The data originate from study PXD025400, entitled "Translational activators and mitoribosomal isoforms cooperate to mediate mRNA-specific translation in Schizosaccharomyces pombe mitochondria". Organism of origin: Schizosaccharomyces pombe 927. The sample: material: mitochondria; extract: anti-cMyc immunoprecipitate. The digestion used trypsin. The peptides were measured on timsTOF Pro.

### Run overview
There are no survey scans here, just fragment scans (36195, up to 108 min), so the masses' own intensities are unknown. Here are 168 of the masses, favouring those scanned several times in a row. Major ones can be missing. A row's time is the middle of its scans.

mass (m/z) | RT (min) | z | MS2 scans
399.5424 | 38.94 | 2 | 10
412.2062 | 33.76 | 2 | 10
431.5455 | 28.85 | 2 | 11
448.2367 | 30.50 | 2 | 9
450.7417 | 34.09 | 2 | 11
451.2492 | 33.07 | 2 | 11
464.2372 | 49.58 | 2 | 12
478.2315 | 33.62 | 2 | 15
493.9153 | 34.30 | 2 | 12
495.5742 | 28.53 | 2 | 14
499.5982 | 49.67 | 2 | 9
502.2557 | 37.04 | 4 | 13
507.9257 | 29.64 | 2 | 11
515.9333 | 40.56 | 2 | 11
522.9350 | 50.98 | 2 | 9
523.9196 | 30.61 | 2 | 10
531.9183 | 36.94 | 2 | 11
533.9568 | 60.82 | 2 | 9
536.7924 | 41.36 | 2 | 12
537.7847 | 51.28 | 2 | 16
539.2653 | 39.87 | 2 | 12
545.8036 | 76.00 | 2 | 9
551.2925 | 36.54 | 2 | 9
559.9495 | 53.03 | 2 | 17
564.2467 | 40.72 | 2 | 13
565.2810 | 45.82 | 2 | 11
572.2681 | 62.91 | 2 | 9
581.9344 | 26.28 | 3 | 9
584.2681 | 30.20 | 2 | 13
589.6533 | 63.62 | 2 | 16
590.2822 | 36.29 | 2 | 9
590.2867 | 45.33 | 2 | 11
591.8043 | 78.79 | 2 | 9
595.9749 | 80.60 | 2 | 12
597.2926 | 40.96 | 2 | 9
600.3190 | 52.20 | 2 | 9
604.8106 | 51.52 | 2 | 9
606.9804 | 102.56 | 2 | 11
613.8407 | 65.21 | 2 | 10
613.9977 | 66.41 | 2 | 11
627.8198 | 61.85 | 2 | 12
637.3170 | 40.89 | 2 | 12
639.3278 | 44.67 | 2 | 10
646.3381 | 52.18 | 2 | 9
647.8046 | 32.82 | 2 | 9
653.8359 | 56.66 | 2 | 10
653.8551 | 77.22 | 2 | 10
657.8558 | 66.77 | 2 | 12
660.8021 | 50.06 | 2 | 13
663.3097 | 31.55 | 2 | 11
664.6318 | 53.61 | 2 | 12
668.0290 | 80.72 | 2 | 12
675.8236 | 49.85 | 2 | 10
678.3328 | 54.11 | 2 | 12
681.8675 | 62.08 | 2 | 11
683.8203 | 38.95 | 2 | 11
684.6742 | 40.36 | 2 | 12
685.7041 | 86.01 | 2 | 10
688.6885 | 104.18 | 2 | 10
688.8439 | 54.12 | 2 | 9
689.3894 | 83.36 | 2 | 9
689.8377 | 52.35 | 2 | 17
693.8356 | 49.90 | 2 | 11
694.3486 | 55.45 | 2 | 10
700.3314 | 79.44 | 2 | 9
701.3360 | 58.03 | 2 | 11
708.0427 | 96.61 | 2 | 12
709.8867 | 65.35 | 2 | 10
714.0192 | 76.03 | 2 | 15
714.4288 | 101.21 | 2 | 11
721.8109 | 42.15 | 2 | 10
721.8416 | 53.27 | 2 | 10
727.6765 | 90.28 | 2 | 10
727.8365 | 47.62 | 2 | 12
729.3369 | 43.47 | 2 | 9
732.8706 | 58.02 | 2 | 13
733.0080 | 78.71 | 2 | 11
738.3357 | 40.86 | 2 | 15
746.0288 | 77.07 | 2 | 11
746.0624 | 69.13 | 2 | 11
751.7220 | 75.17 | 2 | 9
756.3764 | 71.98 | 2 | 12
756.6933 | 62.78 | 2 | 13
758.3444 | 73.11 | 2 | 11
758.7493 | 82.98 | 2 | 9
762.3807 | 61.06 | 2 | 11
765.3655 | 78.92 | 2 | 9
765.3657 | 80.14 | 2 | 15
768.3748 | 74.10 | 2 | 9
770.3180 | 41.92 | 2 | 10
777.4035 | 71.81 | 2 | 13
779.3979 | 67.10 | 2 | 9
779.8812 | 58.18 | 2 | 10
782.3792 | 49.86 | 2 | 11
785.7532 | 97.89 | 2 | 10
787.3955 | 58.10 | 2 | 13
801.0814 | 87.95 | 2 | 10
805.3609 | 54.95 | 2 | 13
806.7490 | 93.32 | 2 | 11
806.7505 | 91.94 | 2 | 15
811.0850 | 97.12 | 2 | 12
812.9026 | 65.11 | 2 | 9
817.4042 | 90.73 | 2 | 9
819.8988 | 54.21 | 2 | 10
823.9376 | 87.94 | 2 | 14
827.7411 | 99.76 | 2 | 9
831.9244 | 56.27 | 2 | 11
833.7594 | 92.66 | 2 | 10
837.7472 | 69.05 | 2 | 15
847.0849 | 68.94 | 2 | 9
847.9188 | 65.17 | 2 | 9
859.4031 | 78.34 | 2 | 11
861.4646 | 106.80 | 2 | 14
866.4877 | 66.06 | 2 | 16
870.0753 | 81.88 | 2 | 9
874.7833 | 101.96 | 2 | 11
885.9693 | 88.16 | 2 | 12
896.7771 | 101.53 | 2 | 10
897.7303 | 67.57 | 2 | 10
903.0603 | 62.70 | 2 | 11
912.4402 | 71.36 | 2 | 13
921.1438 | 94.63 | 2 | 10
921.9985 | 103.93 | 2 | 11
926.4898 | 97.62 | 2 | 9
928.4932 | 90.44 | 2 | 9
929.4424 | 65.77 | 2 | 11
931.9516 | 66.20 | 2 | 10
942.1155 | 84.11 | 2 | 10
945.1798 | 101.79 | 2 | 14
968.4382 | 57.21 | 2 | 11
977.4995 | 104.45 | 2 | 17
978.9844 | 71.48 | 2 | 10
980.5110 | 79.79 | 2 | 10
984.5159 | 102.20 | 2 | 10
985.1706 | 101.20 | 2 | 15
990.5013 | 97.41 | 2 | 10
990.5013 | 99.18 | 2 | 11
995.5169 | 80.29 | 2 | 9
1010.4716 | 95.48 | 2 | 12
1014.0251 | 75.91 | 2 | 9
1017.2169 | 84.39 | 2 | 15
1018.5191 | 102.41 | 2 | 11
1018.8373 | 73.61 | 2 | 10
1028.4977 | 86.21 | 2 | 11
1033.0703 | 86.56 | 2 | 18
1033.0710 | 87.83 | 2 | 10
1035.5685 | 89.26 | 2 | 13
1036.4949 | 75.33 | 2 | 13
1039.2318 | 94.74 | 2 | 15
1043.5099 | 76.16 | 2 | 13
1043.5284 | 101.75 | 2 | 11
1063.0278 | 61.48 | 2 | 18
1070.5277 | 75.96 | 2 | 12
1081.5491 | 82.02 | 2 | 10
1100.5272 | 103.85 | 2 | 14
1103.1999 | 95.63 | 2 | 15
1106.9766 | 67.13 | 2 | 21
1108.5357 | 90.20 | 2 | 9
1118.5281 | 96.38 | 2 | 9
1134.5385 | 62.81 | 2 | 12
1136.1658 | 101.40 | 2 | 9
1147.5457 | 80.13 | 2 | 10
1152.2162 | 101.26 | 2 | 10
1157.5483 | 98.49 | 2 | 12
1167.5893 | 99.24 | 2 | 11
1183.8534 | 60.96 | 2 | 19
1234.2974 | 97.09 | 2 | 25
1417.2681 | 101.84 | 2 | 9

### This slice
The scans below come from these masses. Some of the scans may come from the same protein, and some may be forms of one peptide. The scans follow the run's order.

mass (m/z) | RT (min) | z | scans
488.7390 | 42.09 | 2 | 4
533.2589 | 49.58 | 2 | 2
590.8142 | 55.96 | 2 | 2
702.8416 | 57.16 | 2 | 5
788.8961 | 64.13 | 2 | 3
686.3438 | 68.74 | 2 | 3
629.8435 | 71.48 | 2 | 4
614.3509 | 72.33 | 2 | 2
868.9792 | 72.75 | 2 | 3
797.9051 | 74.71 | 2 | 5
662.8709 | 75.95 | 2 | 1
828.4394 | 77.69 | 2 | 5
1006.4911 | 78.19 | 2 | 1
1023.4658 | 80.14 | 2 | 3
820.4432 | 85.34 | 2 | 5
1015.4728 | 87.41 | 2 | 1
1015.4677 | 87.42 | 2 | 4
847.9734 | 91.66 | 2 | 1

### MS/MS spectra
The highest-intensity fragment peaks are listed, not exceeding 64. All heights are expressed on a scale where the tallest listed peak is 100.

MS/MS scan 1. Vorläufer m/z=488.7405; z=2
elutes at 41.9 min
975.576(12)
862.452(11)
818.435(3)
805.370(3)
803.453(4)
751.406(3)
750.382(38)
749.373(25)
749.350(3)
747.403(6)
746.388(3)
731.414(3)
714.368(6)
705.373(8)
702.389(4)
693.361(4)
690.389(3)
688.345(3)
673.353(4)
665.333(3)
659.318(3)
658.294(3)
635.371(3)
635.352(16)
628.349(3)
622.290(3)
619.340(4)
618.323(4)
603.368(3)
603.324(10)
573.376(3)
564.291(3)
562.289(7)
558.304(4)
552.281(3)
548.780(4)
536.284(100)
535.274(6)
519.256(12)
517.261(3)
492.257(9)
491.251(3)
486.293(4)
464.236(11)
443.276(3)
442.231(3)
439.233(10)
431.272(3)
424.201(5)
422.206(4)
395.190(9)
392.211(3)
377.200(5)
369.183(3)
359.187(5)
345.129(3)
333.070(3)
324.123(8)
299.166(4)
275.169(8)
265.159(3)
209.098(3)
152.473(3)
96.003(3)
Sequence: EPDVPYTR [near certain, 99%]
Protein: Uncharacterized protein C17G6.02c (SPAC17G6.02c, O13780)
Fragment assignments:
b3-18 324.123
y3-17 422.206
y3 439.233
y4-17 519.256
y4 536.284
y5-17 618.323
y5 635.352
y6 750.382

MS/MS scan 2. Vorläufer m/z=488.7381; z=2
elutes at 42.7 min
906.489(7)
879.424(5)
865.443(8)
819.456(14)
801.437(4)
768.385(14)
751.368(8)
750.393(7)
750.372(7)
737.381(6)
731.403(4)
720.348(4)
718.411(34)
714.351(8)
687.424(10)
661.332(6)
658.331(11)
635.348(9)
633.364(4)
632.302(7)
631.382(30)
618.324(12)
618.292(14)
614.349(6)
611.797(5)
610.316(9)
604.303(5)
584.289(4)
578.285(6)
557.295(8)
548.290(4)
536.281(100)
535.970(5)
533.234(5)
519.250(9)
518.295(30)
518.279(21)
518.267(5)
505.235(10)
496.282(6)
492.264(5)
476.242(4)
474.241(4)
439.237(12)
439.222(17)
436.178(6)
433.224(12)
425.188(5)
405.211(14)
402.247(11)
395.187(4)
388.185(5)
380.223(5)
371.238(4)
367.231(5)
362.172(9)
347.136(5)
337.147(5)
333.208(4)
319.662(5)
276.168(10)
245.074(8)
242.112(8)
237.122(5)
Same precursor as scan 1. Shared peaks include scan 1's y3, y4, y5 and y6.
Sequence: EPDVPYTR [near certain, 99%]
Protein: Uncharacterized protein C17G6.02c (SPAC17G6.02c, O13780)
Fragment assignments:
y2 276.168
int. PYT 362.172
y3 439.237
y4-18 518.267
y4-17 519.250
y4 536.281
y5-17 618.324
y5 635.348
y6 750.372

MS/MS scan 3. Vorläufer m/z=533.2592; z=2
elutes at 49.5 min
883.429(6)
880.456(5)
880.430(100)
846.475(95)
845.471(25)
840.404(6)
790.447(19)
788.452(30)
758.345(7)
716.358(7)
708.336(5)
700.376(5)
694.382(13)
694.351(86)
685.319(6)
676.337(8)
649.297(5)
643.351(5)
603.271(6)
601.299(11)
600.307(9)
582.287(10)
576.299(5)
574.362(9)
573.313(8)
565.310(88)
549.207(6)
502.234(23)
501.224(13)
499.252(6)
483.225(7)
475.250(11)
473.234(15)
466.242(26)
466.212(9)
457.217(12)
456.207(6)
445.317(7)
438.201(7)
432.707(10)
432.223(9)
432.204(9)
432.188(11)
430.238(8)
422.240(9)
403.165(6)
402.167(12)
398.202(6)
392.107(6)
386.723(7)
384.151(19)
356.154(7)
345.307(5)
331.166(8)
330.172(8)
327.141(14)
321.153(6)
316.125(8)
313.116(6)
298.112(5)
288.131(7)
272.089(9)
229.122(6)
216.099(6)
Sequence: GQWEVQYR [near certain, 99%]
Protein: Nuclease 1, mitochondrial (pnu1, Q10480)
Fragment assignments:
y2-17 321.153
y6-17^2 432.204
y3 466.242
y4 565.310
y5-18 676.337
y5 694.351
y6 880.430

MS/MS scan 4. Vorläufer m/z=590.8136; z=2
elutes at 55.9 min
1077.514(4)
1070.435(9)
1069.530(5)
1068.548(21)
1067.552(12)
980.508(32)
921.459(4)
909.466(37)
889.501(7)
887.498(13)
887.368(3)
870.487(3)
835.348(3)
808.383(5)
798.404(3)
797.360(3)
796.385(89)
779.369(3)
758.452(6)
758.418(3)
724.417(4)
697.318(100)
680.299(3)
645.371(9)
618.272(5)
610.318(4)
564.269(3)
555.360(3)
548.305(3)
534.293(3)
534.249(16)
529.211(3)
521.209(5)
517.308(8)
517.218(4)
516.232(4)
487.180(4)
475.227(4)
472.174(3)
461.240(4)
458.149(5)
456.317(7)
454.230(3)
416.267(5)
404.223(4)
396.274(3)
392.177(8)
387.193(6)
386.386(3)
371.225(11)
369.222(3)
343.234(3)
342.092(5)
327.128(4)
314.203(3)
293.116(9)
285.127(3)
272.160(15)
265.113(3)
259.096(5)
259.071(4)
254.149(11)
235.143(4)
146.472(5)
Sequence: ISALVYEETR [near certain, 99%]
Protein: Histone H4 (hhf1, P09322)
Fragment assignments:
b3-18 254.149
b3 272.160
int. YE 293.116
y3-18 387.193
y4-18 516.232
y4-17 517.218
y4 534.249
y5-17 680.299
y5 697.318
b7-18 758.418
y6-17 779.369
y6 796.385
y7 909.466
y8 980.508
y9 1067.552

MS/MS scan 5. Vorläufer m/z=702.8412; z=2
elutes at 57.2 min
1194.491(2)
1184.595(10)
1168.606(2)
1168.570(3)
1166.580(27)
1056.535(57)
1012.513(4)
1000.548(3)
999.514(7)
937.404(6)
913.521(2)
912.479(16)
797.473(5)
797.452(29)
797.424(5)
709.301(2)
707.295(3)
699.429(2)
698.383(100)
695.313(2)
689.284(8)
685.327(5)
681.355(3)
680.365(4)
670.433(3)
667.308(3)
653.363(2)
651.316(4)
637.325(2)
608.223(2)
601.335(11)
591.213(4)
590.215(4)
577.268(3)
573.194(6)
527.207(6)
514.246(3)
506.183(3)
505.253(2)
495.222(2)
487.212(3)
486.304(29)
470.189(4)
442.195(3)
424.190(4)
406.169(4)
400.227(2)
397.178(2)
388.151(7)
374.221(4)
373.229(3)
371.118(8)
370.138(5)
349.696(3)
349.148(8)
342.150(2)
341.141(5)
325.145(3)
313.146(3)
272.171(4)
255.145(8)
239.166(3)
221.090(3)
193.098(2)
Sequence: GYQGSDVPDLTPR [near certain, 99%]
Protein: Nuclease 1, mitochondrial (pnu1, Q10480)
Fragment assignments:
a2 193.098
b2 221.090
y2-17 255.145
y2 272.171
b3 349.148
y6^2 349.696
b4 406.169
y4 486.304
b6-18 590.215
b6-17 591.213
y5 601.335
b6 608.223
y6-18 680.365
y6-17 681.355
b7-18 689.284
y6 698.383
b7 707.295
y7 797.452
y8 912.479
y9 999.514
y10 1056.535
y11-18 1166.580
y11 1184.595

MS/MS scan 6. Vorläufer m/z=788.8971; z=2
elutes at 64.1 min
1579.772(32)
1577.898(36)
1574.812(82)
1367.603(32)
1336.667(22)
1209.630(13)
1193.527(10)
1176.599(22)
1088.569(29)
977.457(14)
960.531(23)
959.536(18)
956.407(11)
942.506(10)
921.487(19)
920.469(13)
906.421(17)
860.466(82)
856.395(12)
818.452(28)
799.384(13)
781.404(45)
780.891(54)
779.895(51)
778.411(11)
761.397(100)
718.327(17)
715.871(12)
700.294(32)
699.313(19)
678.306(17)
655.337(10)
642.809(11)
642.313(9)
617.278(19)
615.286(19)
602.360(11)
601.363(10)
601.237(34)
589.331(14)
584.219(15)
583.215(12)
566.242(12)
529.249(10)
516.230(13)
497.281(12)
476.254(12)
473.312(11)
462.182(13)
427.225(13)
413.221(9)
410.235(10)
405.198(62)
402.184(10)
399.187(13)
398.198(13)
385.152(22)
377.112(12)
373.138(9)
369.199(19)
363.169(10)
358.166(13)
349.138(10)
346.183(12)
Sequence: QLC(+57.02)SEVVC(+57.02)QLNVK [near certain, 99%]
Protein: Nuclease 1, mitochondrial (pnu1, Q10480)
Fragment assignments:
int. C(+57.02)SE 377.112
b3-17 385.152
b3 402.184
y4 473.312
b5-17 601.237
y5 601.363
b6-18 699.313
b6-17 700.294
y12-18^2 715.871
y6 761.397
precursor-18^2 779.895
y7 860.466
y8-17 942.506
y8 959.536
y9 1088.569

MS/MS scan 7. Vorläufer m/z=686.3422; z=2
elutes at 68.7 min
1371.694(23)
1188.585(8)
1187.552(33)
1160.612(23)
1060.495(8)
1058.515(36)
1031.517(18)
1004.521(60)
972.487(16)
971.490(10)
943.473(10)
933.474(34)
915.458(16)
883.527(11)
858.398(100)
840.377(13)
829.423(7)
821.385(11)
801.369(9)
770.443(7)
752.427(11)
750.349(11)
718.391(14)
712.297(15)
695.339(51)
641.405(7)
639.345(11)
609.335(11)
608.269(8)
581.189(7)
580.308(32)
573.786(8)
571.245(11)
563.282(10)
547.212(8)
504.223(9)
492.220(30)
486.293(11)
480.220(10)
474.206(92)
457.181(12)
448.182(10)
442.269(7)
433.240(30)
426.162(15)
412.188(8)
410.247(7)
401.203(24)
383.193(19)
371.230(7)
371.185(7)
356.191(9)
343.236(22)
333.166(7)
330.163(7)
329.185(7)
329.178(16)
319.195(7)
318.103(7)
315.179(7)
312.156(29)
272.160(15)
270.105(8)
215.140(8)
Sequence: ALESIYDFNATK [near certain, 99%]
Protein: Nuclease 1, mitochondrial (pnu1, Q10480)
Fragment assignments:
int. LES-18 312.156
y3 319.195
int. LES 330.163
b4-18 383.193
b4 401.203
y4 433.240
int. DFNA 448.182
y5-17 563.282
y5 580.308
y6 695.339
y7 858.398
y8 971.490
y9 1058.515
y10 1187.552

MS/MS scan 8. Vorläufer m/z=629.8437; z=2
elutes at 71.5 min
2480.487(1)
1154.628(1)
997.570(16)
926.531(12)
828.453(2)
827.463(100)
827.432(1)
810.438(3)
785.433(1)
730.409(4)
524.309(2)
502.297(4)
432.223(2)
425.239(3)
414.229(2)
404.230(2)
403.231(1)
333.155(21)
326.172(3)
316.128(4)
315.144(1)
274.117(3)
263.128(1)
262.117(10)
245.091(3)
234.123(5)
Sequence: NFAVPVEVVER [near certain, 99%]
Protein: Nuclease 1, mitochondrial (pnu1, Q10480)
Fragment assignments:
a2 234.123
b2-17 245.091
b2 262.117
b3-18 315.144
b3-17 316.128
int. PVE 326.172
b3 333.155
y3 403.231
a4 404.230
y7^2 414.229
int. VPVE 425.239
b4 432.223
y4 502.297
int. PVEVV 524.309
y6 730.409
y7-17 810.438
y7 827.463
y8 926.531
y9 997.570

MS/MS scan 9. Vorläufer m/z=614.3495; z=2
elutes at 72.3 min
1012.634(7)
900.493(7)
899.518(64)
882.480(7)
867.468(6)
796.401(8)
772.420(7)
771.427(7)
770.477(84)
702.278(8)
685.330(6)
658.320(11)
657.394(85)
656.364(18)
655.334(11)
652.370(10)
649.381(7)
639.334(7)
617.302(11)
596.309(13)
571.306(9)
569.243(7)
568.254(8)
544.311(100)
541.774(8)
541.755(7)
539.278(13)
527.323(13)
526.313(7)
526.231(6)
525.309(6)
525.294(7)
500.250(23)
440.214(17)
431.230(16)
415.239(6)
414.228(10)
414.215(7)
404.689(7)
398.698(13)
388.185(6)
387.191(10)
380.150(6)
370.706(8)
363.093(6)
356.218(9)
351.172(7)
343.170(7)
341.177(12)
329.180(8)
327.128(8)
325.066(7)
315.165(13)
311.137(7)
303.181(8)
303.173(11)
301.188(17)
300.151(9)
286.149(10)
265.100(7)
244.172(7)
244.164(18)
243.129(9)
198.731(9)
Sequence: ASGLEILSNVPK [near certain, 99%]
Protein: Nuclease 1, mitochondrial (pnu1, Q10480)
Fragment assignments:
y2 244.164
a4 301.188
int. LSN 315.165
b4 329.180
int. LEI 356.218
b5-18 440.214
y10-18^2 526.313
y5 544.311
b6 571.306
y6 657.394
y7 770.477
b8 771.427
b9-18 867.468
y8-17 882.480
y8 899.518

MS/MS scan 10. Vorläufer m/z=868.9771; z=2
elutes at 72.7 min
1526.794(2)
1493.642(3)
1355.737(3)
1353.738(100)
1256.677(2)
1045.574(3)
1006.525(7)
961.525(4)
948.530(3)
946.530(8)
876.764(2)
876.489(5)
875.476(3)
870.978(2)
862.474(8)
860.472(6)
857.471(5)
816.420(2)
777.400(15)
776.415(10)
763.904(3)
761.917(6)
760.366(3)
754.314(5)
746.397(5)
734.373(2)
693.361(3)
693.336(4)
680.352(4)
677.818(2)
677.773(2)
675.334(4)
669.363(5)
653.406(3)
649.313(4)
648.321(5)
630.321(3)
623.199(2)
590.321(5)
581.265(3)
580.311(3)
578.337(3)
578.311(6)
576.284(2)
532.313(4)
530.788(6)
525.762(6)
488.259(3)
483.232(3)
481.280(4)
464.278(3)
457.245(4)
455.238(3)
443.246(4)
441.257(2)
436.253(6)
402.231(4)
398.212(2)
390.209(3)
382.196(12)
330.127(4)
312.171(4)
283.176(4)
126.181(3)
Sequence: VIGNPPNVAVPTHFFK [near certain, 99%]
Protein: Nuclease 1, mitochondrial (pnu1, Q10480)
Fragment assignments:
y3 441.257
b5 481.280
y4 578.311
b6 578.337
y10^2 580.311
b7-17 675.334
y6 776.415
y7-18 857.471
precursor-17^2 860.472
b9 862.474
y7 875.476
y8 946.530
y9 1045.574
y11 1256.677
y12 1353.738

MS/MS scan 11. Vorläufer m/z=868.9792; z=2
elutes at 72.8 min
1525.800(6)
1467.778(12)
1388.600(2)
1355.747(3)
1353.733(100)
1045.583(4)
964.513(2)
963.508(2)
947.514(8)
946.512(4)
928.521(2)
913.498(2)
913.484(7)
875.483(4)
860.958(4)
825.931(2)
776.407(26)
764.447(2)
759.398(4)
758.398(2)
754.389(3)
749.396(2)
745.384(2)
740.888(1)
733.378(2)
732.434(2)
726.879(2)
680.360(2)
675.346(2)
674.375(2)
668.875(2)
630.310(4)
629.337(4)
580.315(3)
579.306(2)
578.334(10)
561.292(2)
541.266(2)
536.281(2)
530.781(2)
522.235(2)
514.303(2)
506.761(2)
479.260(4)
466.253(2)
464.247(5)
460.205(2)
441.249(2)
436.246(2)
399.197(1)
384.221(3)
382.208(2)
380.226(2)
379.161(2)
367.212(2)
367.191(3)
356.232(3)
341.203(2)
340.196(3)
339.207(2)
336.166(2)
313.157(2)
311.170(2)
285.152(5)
Same precursor as scan 10 and at about the same time. The peaks in common include scan 10's b6, y3, y6, y7, y8, y9, y10^2 and y12.
Sequence: VIGNPPNVAVPTHFFK [near certain, 99%]
Protein: Nuclease 1, mitochondrial (pnu1, Q10480)
Fragment assignments:
int. PNV 311.170
int. PTH 336.166
a4 356.232
b4-17 367.191
int. IGNP 382.208
b4 384.221
y3 441.249
b5-17 464.247
int. PPNVA 479.260
y4-17 561.292
b6 578.334
y10^2 580.315
b7-18 674.375
b7-17 675.346
y14-17^2 754.389
y6-18 758.398
y6 776.407
y7 875.483
y8-18 928.521
y8 946.512
y9 1045.583
y12 1353.733
y13 1467.778

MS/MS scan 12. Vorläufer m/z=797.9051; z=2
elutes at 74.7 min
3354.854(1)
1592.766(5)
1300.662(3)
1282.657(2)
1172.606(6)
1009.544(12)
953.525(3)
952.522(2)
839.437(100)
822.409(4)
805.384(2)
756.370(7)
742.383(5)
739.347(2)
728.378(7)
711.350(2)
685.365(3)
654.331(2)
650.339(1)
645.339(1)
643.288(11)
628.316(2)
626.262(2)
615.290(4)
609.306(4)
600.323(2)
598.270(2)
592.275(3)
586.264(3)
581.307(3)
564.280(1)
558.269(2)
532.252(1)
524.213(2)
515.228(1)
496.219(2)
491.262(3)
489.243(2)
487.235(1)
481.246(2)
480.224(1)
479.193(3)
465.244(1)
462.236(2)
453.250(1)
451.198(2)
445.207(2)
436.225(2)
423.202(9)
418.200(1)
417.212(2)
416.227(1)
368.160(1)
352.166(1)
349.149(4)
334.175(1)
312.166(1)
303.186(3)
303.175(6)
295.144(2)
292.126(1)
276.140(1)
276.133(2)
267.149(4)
Sequence: FFQYGIPGPVADQR [near certain, 99%]
Protein: Nuclease 1, mitochondrial (pnu1, Q10480)
Fragment assignments:
a2 267.149
int. FQ 276.133
int. QY 292.126
b2 295.144
y2 303.175
int. YGI 334.175
int. QYG 349.149
y3 418.200
b3 423.202
int. QYGI 462.236
y4 489.243
int. FQYG 496.219
a4 558.269
b4 586.264
a5 615.290
b5-17 626.262
b5 643.288
y6 685.365
a6 728.378
b6-17 739.347
y7 742.383
b6 756.370
y8-17 822.409
y8 839.437
y9 952.522
y10 1009.544
y11 1172.606
y12-18 1282.657
y12 1300.662

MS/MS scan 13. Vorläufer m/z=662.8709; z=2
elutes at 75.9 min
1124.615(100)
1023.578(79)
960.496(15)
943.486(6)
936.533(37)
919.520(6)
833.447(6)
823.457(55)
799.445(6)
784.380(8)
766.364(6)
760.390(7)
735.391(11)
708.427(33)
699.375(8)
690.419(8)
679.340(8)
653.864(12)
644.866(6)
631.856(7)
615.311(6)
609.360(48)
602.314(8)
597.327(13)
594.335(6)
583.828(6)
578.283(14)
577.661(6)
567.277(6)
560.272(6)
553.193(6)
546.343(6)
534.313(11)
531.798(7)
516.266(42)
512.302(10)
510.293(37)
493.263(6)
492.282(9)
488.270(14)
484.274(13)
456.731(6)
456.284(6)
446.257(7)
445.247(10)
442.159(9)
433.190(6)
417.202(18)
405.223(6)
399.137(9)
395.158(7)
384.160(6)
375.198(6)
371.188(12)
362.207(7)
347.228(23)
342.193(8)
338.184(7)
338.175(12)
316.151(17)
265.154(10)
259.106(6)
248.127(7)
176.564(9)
Sequence: TVTSLDVVYSLK [near certain, 99%]
Protein: Histone H4 (hhf1, P09322)
Fragment assignments:
int. SLD 316.151
y3 347.228
int. VVY 362.207
b4-18 371.188
b5-18 484.274
y4-18 492.282
y4-17 493.263
y4 510.293
y5 609.360
precursor-18^2 653.864
y6-18 690.419
y6 708.427
y7 823.457
y8-17 919.520
y8 936.533
b9-18 960.496
y9 1023.578
y10 1124.615

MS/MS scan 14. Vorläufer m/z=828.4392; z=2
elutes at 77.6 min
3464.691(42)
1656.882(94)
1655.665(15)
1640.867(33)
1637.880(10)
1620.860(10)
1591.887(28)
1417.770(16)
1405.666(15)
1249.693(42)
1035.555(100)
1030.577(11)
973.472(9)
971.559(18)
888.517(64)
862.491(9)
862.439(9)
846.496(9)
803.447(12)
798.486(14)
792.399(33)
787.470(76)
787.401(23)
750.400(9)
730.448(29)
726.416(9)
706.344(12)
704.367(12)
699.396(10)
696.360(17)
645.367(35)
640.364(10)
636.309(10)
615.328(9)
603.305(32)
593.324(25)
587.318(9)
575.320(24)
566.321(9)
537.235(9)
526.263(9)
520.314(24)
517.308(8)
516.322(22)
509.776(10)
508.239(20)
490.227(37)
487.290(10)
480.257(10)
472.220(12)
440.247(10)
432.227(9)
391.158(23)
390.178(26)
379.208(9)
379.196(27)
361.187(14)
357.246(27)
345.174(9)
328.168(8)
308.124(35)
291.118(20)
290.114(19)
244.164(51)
Sequence: YGSVTIM(+15.99)TGPLYLPK [near certain, 99%]
Protein: Nuclease 1, mitochondrial (pnu1, Q10480)
Fragment assignments:
y2 244.164
b3-18 290.114
b3 308.124
int. GSVT 345.174
y3 357.246
int. PLYL 487.290
b5-18 490.227
b5 508.239
y4 520.314
y6 730.448
y7 787.470
y8 888.517
y9-64 971.559
y9 1035.555
y11 1249.693
y13-18 1417.770

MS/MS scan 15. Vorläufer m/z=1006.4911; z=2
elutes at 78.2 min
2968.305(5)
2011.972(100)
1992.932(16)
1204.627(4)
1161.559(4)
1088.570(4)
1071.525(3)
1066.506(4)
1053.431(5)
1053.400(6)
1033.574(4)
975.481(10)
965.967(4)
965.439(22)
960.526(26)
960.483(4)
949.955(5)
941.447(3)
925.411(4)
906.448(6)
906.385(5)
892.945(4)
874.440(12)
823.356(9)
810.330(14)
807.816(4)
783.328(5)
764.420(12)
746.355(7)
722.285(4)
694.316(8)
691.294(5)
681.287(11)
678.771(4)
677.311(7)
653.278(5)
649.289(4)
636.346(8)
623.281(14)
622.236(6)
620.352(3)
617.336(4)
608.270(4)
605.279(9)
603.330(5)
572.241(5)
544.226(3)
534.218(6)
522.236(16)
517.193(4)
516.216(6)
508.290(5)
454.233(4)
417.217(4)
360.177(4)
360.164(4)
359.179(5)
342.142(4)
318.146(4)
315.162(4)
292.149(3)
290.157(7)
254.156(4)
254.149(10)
Sequence: NPFYTAETITQESLNQR [near certain, 99%]
Protein: Nuclease 1, mitochondrial (pnu1, Q10480)
Fragment assignments:
b3-17 342.142
y3 417.217
b4 522.236
b5-18 605.279
y5 617.336
b5 623.281
b6 694.316
b7 823.356
y7 874.440
b8-18 906.385
y8 975.481
y9-17 1071.525
y9 1088.570
precursor 2011.972

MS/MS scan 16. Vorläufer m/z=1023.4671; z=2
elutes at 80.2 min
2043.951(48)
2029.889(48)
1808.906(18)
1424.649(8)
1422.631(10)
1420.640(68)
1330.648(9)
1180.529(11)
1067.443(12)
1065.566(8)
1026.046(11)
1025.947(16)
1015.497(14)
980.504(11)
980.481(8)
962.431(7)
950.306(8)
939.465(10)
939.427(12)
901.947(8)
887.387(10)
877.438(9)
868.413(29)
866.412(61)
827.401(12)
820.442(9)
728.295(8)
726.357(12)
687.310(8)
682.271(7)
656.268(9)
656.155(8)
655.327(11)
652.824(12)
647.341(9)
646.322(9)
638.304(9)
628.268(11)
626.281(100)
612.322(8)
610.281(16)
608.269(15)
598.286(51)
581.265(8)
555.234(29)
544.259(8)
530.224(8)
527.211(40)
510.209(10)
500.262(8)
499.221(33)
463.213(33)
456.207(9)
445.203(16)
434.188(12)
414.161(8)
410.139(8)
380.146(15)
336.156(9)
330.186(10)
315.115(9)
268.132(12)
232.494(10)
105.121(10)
Sequence: YSEFVPDDNIPEM(+15.99)FQAK [very likely, 90%]
Protein: Nuclease 1, mitochondrial (pnu1, Q10480)
Fragment assignments:
b3 380.146
a4 499.221
b4 527.211
a5 598.286
b5-18 608.269
b5 626.281
y7 866.412
b9 1067.443
b10 1180.529
y12 1420.640

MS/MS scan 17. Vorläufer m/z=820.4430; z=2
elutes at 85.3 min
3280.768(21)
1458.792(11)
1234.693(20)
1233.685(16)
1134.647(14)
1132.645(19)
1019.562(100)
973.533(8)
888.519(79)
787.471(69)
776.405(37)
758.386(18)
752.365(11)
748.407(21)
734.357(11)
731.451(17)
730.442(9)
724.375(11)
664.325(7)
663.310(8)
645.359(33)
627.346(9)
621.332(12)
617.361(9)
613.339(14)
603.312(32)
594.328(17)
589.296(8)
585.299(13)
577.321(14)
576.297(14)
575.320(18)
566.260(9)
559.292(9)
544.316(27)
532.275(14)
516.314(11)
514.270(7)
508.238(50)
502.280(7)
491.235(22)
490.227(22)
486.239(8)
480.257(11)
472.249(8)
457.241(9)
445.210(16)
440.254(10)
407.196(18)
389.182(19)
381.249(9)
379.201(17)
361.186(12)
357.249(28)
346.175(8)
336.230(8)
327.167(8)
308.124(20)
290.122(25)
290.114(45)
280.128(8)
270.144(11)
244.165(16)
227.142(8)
Compared with scan 14, the neutral mass is about 15.99 Da lighter. Recurring here: scan 14's b3, b5, y2, y3, y6, y7 and y8. Moved by the same mass: that scan's y9 to 1019.562, y11 to 1233.685.
Sequence: YGSVTIMTGPLYLPK [near certain, 99%]
Protein: Nuclease 1, mitochondrial (pnu1, Q10480)
Fragment assignments:
y2-17 227.142
y2 244.165
a3 280.128
b3-18 290.114
b3 308.124
y3 357.249
a4 379.201
b4-18 389.182
b4 407.196
b5-18 490.227
b5 508.238
b6-18 603.312
y11^2 617.361
b6 621.332
a7 724.375
y6 730.442
b7-18 734.357
b7 752.365
y7 787.471
y8 888.519
y9 1019.562
y10 1132.645
y11 1233.685
y11 13C 1234.693
y14-18 1458.792

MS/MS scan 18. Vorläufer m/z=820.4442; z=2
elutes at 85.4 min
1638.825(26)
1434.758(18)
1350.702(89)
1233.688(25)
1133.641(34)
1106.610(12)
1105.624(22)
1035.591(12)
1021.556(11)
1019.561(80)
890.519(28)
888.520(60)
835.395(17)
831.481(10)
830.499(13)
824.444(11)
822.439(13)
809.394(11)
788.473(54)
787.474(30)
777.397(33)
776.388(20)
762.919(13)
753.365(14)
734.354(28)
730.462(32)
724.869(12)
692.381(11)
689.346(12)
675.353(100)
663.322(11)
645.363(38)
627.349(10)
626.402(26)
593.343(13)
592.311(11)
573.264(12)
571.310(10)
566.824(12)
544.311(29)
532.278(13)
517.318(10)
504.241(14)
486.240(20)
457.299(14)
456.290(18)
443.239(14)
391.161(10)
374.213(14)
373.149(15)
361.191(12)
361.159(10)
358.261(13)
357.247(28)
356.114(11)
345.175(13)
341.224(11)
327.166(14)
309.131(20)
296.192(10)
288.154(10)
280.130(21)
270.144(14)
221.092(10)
Same precursor as scan 17 and at about the same time. Shared peaks include that scan's y3, y7, y8, y9 and y11.
Sequence: YGSVTIMTGPLYLPK [near certain, 99%]
Protein: Nuclease 1, mitochondrial (pnu1, Q10480)
Fragment assignments:
b2 221.092
int. SVT-18 270.144
a3 280.130
int. SVT 288.154
int. GSVT 345.175
y3 357.247
y10^2 566.824
y6 730.462
b7-18 734.354
y7 787.474
b8-18 835.395
y8 888.520
y9 1019.561
y11 1233.688

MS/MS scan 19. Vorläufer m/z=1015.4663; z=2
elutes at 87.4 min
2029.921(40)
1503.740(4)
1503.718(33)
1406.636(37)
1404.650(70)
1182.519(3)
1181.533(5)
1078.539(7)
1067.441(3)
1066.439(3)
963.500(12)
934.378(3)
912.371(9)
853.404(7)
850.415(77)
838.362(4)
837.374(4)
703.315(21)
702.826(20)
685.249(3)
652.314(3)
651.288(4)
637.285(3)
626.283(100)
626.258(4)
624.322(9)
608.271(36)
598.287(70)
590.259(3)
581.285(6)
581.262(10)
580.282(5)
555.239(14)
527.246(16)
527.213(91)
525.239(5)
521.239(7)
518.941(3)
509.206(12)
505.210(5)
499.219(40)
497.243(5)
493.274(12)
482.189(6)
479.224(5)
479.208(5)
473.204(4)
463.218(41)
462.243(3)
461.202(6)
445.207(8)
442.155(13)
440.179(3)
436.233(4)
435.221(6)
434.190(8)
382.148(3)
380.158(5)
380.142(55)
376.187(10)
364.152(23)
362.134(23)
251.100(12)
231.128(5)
Against scan 16, this peptide measures about 16.00 Da lighter. Shared peaks include scan 16's b3, b4, b5 and b9. Shifted by that mass: scan 16's y7 to 850.415, y12 to 1404.650.
Sequence: YSEFVPDDNIPEMFQAK [near certain, 99%]
Protein: Nuclease 1, mitochondrial (pnu1, Q10480)
Fragment assignments:
b2 251.100
b3-18 362.134
int. SEF 364.152
int. EFV 376.187
b3 380.142
int. PDDN 442.155
int. SEFV 463.218
y4 493.274
a4 499.219
int. PEMF 505.210
b4-18 509.206
b4 527.213
int. PDDNI 555.239
a5 598.287
b5-18 608.271
y5 624.322
b5 626.283
y12^2 702.826
b7 838.362
y7 850.415
y8 963.500
b9 1067.441
y12 1404.650
b12 1406.636
y13 1503.718
precursor 2029.921

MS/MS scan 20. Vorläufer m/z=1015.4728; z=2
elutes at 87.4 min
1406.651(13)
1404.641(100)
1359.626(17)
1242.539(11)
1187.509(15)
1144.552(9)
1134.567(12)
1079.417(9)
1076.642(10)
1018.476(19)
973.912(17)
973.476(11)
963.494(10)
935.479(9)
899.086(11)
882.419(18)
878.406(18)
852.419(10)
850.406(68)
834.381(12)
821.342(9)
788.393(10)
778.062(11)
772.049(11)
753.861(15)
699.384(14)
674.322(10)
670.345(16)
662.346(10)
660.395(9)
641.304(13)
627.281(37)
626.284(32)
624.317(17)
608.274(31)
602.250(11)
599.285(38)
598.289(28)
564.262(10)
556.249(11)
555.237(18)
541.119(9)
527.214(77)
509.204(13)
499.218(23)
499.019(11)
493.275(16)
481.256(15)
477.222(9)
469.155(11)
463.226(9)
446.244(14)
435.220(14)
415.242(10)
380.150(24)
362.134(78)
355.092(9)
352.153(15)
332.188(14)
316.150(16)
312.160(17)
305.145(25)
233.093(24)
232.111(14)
The same precursor as scan 19 and at about the same time. Shared peaks include scan 19's b3, b4, b5, y4, y5, y7, y8 and y12.
Sequence: YSEFVPDDNIPEMFQAK [very likely, 90%]
Protein: Nuclease 1, mitochondrial (pnu1, Q10480)
Fragment assignments:
b2-18 233.093
a3 352.153
b3-18 362.134
b3 380.150
y4 493.275
a4 499.218
b4-18 509.204
b4 527.214
int. PDDNI 555.237
a5 598.289
b5-18 608.274
y5 624.317
b5 626.284
y7 850.406
y8 963.494
y12 1404.641

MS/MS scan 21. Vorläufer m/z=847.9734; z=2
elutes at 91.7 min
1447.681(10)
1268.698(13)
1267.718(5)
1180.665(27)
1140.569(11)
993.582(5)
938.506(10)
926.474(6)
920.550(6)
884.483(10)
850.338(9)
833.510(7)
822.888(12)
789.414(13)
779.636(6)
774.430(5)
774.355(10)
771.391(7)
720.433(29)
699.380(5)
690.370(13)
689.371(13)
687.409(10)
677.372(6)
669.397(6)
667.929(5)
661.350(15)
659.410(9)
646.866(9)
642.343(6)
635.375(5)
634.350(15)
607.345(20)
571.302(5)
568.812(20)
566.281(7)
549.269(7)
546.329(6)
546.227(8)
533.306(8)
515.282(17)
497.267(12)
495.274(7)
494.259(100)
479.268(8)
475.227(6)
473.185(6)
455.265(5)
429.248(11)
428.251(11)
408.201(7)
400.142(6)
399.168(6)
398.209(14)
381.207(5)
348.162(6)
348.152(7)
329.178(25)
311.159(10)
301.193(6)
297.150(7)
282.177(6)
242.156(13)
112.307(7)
Sequence: VSLQSPYSLLLPYSK [near certain, 99%]
Protein: Protein big1 (big1, Q9Y7R6)
Fragment assignments:
b3-18 282.177
b4 428.251
y4 494.259
b5-18 497.267
b5 515.282
y9-18^2 533.306
y5 607.345
y11^2 634.350
int. PYSLLL 687.409
y12-18^2 689.371
y6 720.433
y7 833.510
y8 920.550
y10 1180.665

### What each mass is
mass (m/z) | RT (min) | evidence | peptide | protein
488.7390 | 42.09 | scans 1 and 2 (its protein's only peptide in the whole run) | EPDVPYTR | SPAC17G6.02c (rests on one peptide)
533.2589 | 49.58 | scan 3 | GQWEVQYR | pnu1
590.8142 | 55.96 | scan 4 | ISALVYEETR | hhf1
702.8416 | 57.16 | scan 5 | GYQGSDVPDLTPR | pnu1
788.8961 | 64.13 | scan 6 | QLC(+57.02)SEVVC(+57.02)QLNVK | pnu1
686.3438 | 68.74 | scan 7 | ALESIYDFNATK | pnu1
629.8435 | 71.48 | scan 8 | NFAVPVEVVER | pnu1
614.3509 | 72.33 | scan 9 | ASGLEILSNVPK | pnu1
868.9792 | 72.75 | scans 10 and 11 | VIGNPPNVAVPTHFFK | pnu1
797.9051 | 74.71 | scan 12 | FFQYGIPGPVADQR | pnu1
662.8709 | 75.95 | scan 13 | TVTSLDVVYSLK | hhf1
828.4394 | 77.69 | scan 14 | YGSVTIM(+15.99)TGPLYLPK | pnu1
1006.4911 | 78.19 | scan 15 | NPFYTAETITQESLNQR | pnu1
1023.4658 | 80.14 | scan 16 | YSEFVPDDNIPEM(+15.99)FQAK | pnu1
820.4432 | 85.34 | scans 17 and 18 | YGSVTIMTGPLYLPK | pnu1
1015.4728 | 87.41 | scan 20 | YSEFVPDDNIPEMFQAK | pnu1
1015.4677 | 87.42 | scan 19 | YSEFVPDDNIPEMFQAK | pnu1
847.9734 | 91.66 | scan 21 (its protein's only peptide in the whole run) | VSLQSPYSLLLPYSK | big1 (rests on one peptide)

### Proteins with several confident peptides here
- Scans 3, 5, 6, 7, 8, 9, 10, 11, 12, 14, 15, 16, 17, 18, 19 and 20: 11 peptides of Nuclease 1, mitochondrial (pnu1, Q10480). These scans cover residues 29-41, 51-76, 91-107, 113-129, 192-206, 211-234, 268-290 and 295-307 of its 322 residues.
- Scans 4 and 13: 2 peptides of Histone H4 (hhf1, P09322). These scans cover residues 47-56 and 81-92 of its 103 residues.